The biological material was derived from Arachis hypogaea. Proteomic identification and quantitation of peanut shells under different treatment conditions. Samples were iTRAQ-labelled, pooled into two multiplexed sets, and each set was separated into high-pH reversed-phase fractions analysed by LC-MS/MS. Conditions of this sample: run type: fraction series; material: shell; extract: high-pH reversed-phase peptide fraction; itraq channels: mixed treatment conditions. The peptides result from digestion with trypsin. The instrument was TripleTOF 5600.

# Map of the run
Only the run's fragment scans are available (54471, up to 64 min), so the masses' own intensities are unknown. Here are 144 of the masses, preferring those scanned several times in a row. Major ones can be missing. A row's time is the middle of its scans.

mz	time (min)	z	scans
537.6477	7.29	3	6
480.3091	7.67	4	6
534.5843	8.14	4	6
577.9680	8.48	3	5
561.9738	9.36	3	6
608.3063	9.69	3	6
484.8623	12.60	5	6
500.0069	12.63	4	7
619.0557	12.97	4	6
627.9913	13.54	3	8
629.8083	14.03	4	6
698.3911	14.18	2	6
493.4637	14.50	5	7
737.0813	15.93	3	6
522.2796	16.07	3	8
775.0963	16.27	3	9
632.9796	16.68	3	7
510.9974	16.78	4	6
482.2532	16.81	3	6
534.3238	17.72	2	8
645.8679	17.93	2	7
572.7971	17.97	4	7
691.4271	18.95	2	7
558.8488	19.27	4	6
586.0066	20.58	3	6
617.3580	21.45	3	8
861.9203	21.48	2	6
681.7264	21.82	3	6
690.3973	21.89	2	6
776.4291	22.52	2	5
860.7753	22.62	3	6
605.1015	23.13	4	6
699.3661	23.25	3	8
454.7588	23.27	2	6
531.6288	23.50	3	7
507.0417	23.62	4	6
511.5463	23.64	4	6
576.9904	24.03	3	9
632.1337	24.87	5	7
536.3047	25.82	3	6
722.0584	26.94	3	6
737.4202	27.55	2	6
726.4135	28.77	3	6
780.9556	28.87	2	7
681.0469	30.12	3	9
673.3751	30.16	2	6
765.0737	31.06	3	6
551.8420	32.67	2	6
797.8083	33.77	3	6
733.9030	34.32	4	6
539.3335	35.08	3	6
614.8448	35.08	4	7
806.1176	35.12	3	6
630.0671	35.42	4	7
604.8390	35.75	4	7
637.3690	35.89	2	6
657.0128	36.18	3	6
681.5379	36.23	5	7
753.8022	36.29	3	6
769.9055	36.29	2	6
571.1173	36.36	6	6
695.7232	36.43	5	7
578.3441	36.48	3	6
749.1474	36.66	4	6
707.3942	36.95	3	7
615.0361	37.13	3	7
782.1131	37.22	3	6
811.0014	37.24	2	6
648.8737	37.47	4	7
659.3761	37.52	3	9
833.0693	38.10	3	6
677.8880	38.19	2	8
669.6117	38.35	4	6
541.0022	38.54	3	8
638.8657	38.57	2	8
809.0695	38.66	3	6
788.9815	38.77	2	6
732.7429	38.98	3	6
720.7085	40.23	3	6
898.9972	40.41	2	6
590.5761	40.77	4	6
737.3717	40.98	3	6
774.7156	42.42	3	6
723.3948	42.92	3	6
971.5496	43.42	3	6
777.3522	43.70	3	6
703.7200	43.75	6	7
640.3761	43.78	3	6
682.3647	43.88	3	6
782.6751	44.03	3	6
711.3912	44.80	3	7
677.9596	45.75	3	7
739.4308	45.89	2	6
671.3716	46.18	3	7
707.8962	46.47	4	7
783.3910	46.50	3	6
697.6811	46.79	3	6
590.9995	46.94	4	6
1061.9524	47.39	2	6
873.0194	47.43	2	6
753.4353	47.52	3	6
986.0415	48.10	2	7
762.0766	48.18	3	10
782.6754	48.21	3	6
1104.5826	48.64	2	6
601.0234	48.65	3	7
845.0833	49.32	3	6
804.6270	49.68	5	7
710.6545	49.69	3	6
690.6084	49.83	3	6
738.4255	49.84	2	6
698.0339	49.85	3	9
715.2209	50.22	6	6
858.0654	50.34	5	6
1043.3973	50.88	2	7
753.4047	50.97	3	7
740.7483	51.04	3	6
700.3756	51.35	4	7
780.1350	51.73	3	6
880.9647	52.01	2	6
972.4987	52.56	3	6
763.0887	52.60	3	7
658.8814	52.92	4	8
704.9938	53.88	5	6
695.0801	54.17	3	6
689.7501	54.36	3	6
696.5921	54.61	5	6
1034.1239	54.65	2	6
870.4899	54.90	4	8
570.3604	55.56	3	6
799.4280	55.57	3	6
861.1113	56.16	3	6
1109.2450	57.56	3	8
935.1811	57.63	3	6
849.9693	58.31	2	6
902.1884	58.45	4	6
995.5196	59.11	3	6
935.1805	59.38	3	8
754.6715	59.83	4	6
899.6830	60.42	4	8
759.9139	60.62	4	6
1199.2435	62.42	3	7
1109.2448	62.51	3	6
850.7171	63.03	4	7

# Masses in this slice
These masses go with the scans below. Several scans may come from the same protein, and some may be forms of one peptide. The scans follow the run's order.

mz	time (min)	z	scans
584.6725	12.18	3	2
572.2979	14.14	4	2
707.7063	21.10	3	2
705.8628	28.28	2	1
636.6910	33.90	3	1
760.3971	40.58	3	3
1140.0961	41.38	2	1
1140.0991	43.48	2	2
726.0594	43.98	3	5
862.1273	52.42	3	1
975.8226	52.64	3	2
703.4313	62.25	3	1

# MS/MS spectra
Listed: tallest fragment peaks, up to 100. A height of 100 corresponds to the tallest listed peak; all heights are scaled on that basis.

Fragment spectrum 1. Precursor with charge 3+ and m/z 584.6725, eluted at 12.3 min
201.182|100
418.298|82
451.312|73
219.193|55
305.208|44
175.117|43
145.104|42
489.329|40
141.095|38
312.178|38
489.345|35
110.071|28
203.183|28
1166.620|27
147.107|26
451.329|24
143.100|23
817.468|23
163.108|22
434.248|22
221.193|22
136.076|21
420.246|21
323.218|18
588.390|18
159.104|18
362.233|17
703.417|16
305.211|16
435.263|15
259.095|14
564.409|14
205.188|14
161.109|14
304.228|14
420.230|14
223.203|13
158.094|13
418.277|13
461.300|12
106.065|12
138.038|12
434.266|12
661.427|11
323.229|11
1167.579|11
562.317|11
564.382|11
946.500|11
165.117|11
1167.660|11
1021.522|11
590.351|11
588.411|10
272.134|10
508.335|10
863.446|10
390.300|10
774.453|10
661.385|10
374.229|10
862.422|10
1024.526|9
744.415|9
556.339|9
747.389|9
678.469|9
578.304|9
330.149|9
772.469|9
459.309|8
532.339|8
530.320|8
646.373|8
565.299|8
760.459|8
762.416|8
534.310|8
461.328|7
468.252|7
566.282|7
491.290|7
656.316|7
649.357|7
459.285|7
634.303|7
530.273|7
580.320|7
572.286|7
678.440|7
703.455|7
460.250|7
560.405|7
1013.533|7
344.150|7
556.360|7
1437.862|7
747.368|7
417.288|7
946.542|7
Peaks accounted for: 451.312 (y1+) | 564.409 (y2+) | 678.440 (y3+) | 418.298 (b1+) | 489.329 (b2+) | 588.411 (b3+) | 703.417 (b4+) | 760.459 (b5+) | 817.468 (b6+) | 946.500 (b7+) | 661.427 (y3-NH3+) | 390.300 (a1+) | 461.328 (a2+) | 560.405 (a3+) | 305.211 (intact tag)
Ranked matches:
* [iTRAQ8plex]-IAVDGGEQNLK[iTRAQ8plex] - very strong
From: CREG-like beta-barrel domain-containing protein (Ahy_A09g046739, A0A445BQS4)

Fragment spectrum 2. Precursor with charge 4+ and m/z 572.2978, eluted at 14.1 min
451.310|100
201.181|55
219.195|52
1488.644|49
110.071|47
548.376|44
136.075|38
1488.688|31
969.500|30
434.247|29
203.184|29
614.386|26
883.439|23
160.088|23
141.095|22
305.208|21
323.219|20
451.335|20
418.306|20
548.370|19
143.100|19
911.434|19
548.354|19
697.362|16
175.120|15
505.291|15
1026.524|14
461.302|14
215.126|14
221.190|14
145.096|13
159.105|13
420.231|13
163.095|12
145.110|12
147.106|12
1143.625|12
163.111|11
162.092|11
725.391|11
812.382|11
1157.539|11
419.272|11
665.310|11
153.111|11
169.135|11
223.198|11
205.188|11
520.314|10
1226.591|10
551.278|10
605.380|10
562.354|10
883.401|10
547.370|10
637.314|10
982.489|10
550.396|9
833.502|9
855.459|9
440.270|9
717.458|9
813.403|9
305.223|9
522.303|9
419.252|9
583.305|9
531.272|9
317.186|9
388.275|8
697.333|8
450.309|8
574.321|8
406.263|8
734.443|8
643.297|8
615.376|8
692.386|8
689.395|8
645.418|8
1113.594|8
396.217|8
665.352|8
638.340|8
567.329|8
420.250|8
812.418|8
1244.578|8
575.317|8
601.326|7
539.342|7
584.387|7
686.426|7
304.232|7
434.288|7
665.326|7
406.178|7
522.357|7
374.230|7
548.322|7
Peaks accounted for: 451.310 (y1+) | 614.386 (y2+) | 461.302 (b1+) | 969.500 (b5+) | 1026.524 (b6+) | 1157.539 (b7+) | 1244.578 (b8+) | 1488.644 (b10+) | 434.288 (y1-NH3+) | 1226.591 (b8-H2O+) | 136.075 (imm Y) | 305.208 (intact tag)
Ranked matches:
* [iTRAQ8plex]-RYTEN[Deamidated]GMSEDLAYK[iTRAQ8plex] - strong
From: Ketol-acid reductoisomerase, chloroplastic (Ahy_B03g066672, A0A445A4W1)

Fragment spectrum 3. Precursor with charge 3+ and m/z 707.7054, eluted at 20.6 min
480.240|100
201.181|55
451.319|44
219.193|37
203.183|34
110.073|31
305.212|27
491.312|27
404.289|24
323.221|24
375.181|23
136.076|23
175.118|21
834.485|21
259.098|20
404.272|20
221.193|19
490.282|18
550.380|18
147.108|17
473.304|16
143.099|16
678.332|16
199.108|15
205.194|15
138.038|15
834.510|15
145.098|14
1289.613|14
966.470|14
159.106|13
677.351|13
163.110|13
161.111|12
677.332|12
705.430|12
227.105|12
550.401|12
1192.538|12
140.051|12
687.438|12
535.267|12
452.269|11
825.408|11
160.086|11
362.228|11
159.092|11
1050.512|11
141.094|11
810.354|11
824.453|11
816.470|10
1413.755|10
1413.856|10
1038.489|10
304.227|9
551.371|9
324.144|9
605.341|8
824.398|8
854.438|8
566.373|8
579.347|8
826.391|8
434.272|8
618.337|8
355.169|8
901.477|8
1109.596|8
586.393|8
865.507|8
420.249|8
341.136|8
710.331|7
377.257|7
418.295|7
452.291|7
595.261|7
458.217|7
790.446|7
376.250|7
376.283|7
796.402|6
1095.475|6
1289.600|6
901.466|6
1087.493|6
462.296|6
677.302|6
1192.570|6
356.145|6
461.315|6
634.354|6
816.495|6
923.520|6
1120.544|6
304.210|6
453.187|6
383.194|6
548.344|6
Peaks accounted for: -
Ranked matches: no confident match

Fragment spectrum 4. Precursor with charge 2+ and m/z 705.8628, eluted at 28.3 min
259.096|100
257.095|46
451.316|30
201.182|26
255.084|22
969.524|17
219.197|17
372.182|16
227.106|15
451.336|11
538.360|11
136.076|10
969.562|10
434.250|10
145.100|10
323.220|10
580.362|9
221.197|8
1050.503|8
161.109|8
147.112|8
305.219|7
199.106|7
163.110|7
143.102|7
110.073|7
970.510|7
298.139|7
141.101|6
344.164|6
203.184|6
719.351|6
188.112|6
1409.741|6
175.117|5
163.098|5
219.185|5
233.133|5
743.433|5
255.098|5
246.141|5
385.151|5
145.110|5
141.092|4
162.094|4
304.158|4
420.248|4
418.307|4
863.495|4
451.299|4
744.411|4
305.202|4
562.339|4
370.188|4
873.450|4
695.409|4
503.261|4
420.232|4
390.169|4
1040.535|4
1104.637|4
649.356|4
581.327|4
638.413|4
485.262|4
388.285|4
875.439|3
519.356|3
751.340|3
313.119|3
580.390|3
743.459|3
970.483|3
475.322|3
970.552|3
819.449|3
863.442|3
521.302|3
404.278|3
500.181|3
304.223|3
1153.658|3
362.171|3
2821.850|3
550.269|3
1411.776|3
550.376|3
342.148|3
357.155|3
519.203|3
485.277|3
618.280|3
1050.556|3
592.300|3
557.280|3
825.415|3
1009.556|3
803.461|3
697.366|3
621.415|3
Peaks accounted for: -
Ranked matches: unassigned

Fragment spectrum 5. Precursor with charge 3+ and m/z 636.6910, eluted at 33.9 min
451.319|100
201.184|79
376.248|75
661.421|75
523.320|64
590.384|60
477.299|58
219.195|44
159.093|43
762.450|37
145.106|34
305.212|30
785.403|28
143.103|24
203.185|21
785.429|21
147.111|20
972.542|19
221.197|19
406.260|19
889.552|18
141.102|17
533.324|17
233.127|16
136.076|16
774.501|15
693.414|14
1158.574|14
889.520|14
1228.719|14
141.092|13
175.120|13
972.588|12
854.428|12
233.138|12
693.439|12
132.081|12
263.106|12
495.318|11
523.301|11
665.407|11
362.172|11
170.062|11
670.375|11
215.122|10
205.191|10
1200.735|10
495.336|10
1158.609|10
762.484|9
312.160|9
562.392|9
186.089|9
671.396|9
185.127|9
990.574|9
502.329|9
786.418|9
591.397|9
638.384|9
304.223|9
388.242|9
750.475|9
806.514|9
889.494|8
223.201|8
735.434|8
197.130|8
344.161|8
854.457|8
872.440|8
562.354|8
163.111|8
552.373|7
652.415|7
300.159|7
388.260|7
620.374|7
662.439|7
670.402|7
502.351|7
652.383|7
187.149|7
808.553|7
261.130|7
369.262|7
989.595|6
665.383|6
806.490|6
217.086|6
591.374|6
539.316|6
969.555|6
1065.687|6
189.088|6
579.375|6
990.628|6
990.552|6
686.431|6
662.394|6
Peaks accounted for: 451.319 (y1+) | 750.475 (y3+) | 376.248 (b1+) | 523.320 (b2+) | 670.375 (b3+) | 785.403 (b4+) | 872.440 (b5+) | 1158.574 (b8+) | 620.374 (y2-NH3+) | 652.383 (b3-H2O+) | 854.428 (b5-H2O+) | 495.318 (a2+) | 159.093 (imm W) | 305.212 (intact tag)
Ranked matches:
* [iTRAQ8plex]-AFFDSTGQLWK[iTRAQ8plex] - very strong
From: NAD(P)H dehydrogenase (quinone) (Ahy_Scaffold1g106808, A0A444WS95)
Another precursor seems to contribute: [iTRAQ8plex]-TAIAIDTILNQK[iTRAQ8plex], 3+, precursor 637.06. Ions: 579.375 (y2+) | 693.414 (y3+) | 774.501 (b5+) | 889.520 (b6+) | 990.574 (b7+)

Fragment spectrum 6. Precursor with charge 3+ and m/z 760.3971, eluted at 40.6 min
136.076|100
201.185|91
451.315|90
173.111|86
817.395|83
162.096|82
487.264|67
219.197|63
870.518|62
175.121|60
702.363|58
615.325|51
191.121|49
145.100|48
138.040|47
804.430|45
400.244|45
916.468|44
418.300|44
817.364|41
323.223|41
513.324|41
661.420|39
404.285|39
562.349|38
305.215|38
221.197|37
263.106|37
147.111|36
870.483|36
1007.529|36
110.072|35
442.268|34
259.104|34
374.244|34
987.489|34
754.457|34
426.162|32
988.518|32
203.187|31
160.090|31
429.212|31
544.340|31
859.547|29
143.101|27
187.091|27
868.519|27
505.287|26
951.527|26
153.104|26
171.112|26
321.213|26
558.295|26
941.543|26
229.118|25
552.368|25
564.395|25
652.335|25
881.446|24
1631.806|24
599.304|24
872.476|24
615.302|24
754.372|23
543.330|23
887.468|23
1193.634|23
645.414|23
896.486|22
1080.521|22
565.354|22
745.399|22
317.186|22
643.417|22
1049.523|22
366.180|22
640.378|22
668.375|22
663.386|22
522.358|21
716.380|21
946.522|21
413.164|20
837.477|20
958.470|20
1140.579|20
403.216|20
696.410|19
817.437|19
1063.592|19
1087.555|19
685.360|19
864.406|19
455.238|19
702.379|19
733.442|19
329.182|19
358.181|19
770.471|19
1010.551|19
Peaks accounted for: 175.121 (y1+) | 487.264 (y4+) | 558.295 (y5+) | 615.325 (y6+) | 702.363 (y7+) | 817.395 (y8+) | 916.468 (y9+) | 987.489 (y10+) | 263.106 (b2+) | 426.162 (b3+) | 652.335 (b5+) | 881.446 (b7+) | 1080.521 (b9+) | 1193.634 (b10+) | 864.406 (b7-NH3+) | 136.076 (imm Y)
Ranked matches:
* FDYILTQQALVAVDSGAPTNR - very strong
From: Ketol-acid reductoisomerase, chloroplastic (Ahy_B03g066672, A0A445A4W1)

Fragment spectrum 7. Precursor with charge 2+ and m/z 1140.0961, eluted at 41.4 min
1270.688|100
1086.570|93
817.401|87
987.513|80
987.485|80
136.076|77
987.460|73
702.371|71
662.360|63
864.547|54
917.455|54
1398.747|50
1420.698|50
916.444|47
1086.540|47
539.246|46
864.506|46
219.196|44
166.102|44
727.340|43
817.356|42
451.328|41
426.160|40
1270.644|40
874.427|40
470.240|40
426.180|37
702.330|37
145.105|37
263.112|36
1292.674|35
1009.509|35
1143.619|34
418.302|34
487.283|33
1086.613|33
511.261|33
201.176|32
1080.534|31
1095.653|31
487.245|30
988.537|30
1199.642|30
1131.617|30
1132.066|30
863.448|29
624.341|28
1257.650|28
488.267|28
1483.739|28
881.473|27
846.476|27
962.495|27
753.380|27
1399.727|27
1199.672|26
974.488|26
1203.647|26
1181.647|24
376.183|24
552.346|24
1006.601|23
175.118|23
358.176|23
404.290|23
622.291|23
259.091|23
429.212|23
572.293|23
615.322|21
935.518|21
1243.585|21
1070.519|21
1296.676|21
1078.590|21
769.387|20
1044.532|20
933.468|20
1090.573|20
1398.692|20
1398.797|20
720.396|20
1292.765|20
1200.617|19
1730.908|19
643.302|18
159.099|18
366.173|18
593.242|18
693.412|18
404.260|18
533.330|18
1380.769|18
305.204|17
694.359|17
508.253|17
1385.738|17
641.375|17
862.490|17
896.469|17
Same neutral mass as scan 6, at another charge. Recurring here: that scan's b3+, b9+, y1+, y6+ and y10+.
Peaks accounted for: 175.118 (y1+) | 615.322 (y6+) | 916.444 (y9+) | 987.485 (y10+) | 1086.540 (y11+) | 1199.642 (y12+) | 1270.688 (y13+) | 1398.747 (y14+) | 426.160 (b3+) | 539.246 (b4+) | 753.380 (b6+) | 1009.509 (b8+) | 1080.534 (b9+) | 1292.674 (b11+) | 470.240 (y4-NH3+) | 1181.647 (y12-H2O+) | 429.212 (int TQQA) | 136.076 (imm Y) | 917.455 (y9+ M+1)
Ranked matches:
* FDYILTQQALVAVDSGAPTNR - very strong
From: Ketol-acid reductoisomerase, chloroplastic (Ahy_B03g066672, A0A445A4W1)

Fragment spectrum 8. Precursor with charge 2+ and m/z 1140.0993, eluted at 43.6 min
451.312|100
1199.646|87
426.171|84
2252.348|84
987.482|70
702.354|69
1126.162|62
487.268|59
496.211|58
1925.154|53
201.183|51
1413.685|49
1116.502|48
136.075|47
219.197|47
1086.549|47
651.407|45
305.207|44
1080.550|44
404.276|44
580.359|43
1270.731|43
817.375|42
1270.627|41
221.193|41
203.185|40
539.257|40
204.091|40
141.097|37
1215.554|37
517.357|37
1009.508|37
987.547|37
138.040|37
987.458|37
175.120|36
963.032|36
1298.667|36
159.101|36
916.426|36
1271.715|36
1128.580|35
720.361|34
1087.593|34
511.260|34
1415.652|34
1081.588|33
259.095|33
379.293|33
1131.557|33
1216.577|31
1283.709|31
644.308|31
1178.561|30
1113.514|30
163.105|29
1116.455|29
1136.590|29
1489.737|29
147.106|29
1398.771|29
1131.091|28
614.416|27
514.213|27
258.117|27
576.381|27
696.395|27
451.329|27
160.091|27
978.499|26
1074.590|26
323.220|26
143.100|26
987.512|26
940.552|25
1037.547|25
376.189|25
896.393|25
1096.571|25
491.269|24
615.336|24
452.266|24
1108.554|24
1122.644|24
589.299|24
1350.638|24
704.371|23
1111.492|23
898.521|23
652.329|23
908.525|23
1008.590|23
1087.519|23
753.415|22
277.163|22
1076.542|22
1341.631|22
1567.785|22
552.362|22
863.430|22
Same precursor as scan 7, but 2 min later. The peaks in common include that scan's b8+, b9+, y1+, y6+, y10+, y11+, y12+ and y14+.
Peaks accounted for: 175.120 (y1+) | 487.268 (y4+) | 615.336 (y6+) | 702.354 (y7+) | 817.375 (y8+) | 987.482 (y10+) | 1086.549 (y11+) | 1199.646 (y12+) | 1398.771 (y14+) | 426.171 (b3+) | 539.257 (b4+) | 652.329 (b5+) | 1009.508 (b8+) | 1080.550 (b9+) | 863.430 (b7-H2O+) | 511.260 (a4+) | 1131.091 (parent-H2O++) | 1131.557 (parent-NH3++) | 136.075 (imm Y)
Ranked matches:
* FDYILTQQALVAVDSGAPTNR - very strong
From: Ketol-acid reductoisomerase, chloroplastic (Ahy_B03g066672, A0A445A4W1)

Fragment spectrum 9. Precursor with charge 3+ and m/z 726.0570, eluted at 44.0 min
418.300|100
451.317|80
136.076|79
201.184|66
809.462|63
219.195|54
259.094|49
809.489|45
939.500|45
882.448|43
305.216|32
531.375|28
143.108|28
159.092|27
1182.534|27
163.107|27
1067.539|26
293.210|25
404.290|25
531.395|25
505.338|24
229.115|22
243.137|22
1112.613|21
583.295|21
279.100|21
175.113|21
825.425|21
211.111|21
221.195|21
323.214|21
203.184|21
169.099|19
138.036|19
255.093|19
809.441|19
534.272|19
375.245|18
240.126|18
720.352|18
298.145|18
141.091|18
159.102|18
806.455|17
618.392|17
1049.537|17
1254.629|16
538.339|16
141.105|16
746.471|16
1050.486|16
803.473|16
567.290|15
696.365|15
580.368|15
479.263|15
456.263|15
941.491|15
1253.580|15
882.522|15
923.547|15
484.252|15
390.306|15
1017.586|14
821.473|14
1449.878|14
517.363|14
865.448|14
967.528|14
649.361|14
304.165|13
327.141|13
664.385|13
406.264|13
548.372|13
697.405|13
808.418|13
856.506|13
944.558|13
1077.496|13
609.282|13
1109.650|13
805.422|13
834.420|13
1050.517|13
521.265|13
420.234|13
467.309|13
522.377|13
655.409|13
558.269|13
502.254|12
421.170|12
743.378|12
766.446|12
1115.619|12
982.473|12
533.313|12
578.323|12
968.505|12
Peaks accounted for: -
Ranked matches: unassigned

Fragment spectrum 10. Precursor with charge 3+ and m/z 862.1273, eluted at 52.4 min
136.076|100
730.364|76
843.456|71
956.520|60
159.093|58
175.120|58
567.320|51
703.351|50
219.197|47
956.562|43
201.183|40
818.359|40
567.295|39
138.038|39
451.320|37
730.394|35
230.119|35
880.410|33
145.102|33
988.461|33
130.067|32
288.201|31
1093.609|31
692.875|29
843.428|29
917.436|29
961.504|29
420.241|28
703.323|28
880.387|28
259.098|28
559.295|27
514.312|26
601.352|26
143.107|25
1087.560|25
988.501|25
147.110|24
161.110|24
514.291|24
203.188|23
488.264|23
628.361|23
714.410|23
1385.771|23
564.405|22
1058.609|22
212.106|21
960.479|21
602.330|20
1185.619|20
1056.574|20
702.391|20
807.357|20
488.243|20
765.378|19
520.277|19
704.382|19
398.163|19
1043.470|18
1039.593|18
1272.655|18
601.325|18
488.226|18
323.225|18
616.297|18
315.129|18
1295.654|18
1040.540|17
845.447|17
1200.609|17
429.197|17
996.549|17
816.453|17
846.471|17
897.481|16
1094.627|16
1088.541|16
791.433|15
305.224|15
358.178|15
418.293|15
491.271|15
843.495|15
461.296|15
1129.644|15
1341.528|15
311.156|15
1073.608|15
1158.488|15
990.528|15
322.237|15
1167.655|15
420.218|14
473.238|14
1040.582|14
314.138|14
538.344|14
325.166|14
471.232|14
Peaks accounted for: 175.120 (y1+) | 488.243 (y4+) | 616.297 (y6+) | 703.351 (y7+) | 818.359 (y8+) | 917.436 (y9+) | 988.461 (y10+) | 1200.609 (y12+) | 567.295 (b2+) | 730.364 (b3+) | 843.456 (b4+) | 956.520 (b5+) | 1185.619 (b7+) | 1039.593 (b6-H2O+) | 1167.655 (b7-H2O+) | 136.076 (imm Y)
Ranked matches:
* [iTRAQ8plex]-FDYILTQQALVAVDSGAPTN[Deamidated]R - strong
From: Ketol-acid reductoisomerase, chloroplastic (Ahy_B03g066672, A0A445A4W1)

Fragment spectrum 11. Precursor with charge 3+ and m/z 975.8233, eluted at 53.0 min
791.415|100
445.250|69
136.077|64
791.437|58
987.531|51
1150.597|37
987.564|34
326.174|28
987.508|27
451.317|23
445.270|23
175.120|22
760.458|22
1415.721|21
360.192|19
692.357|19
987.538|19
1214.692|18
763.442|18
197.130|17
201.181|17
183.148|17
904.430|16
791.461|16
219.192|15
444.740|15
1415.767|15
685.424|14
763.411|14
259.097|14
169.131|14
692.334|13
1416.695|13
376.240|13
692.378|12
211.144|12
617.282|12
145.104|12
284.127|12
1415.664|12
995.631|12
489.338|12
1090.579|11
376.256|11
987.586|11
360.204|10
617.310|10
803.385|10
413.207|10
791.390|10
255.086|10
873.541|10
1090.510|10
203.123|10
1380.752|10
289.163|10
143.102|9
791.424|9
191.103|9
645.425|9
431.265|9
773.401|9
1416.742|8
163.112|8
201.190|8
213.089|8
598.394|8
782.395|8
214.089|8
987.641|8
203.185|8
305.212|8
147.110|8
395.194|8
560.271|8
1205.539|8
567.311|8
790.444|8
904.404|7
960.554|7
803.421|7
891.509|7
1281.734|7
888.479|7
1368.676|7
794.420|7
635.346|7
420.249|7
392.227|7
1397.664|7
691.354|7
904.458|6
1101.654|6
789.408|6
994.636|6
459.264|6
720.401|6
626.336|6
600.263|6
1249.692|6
Peaks accounted for: 175.120 (y1+) | 289.163 (y2+) | 445.250 (y4+) | 692.357 (b5+) | 791.424 (b6+) | 888.479 (b7+) | 987.538 (b8+) | 1150.597 (b9+) | 1249.692 (b10+) | 1397.664 (y13-NH3+) | 773.401 (b6-H2O+) | 136.077 (imm Y) | 305.212 (intact tag)
Ranked matches:
* [iTRAQ8plex]-SGEGGVPVYVMMPLDSVTWGNGVNR - strong
From: Beta-amylase (Ahy_B05g075689, A0A444Z1U4)

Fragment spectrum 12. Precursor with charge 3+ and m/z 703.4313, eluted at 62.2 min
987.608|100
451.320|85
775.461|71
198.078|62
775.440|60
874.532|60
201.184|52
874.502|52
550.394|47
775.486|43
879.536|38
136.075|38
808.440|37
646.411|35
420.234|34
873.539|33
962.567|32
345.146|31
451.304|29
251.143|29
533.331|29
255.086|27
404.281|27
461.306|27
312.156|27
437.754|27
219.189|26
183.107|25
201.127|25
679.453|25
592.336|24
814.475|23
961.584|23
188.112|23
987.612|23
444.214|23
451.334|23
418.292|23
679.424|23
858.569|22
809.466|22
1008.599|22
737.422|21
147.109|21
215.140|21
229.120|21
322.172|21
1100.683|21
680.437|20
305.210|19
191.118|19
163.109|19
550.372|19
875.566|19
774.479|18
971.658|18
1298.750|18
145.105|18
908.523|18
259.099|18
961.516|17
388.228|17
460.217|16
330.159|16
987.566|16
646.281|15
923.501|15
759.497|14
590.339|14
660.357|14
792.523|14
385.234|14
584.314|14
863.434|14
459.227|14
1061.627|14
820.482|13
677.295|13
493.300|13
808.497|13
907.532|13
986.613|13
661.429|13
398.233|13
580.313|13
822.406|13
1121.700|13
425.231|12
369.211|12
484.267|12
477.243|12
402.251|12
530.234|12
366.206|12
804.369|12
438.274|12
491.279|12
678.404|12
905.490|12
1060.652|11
Peaks accounted for: 451.320 (y1+) | 550.394 (y2+) | 679.424 (y3+) | 792.523 (y4+) | 879.536 (y5+) | 1008.599 (y6+) | 420.234 (b1+) | 533.331 (b2+) | 646.411 (b3+) | 775.440 (b4+) | 874.532 (b5+) | 987.608 (b6+) | 1100.683 (b7+) | 661.429 (y3-H2O+) | 775.486 (y4-NH3+) | 1298.750 (b9-H2O+)
Ranked matches:
* [iTRAQ8plex]-DILEVLIESLEVK[iTRAQ8plex] - very strong
From: Fe2OG dioxygenase domain-containing protein (Ahy_A01g000362, A0A445EJZ0)

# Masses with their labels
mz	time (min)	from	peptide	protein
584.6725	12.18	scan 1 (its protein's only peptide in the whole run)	[iTRAQ8plex]-IAVDGGEQNLK[iTRAQ8plex]	CREG-like beta-barrel domain-containing protein (A0A445BQS4) (rests on one peptide)
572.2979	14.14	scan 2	[iTRAQ8plex]-RYTEN[Deamidated]GMSEDLAYK[iTRAQ8plex]	Ketol-acid reductoisomerase, chloroplastic (A0A445A4W1)
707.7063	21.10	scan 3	unknown	-
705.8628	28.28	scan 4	unknown	-
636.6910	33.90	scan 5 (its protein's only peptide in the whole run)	[iTRAQ8plex]-AFFDSTGQLWK[iTRAQ8plex]	NAD(P)H dehydrogenase (quinone) (A0A444WS95) (rests on one peptide)
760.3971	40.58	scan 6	FDYILTQQALVAVDSGAPTNR	Ketol-acid reductoisomerase, chloroplastic (A0A445A4W1)
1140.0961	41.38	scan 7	FDYILTQQALVAVDSGAPTNR	Ketol-acid reductoisomerase, chloroplastic (A0A445A4W1)
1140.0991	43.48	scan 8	FDYILTQQALVAVDSGAPTNR	Ketol-acid reductoisomerase, chloroplastic (A0A445A4W1)
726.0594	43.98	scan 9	unknown	-
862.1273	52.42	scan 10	[iTRAQ8plex]-FDYILTQQALVAVDSGAPTN[Deamidated]R	Ketol-acid reductoisomerase, chloroplastic (A0A445A4W1)
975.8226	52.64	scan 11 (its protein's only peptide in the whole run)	[iTRAQ8plex]-SGEGGVPVYVMMPLDSVTWGNGVNR	Beta-amylase (A0A444Z1U4) (rests on one peptide)
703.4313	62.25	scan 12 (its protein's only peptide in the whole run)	[iTRAQ8plex]-DILEVLIESLEVK[iTRAQ8plex]	Fe2OG dioxygenase domain-containing protein (A0A445EJZ0) (rests on one peptide)

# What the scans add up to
- Scans 2, 6, 7, 8 and 10: 2 peptides of Ketol-acid reductoisomerase, chloroplastic (Ahy_B03g066672, A0A445A4W1). These scans cover residues 321-334 and 516-536 of its 581 residues.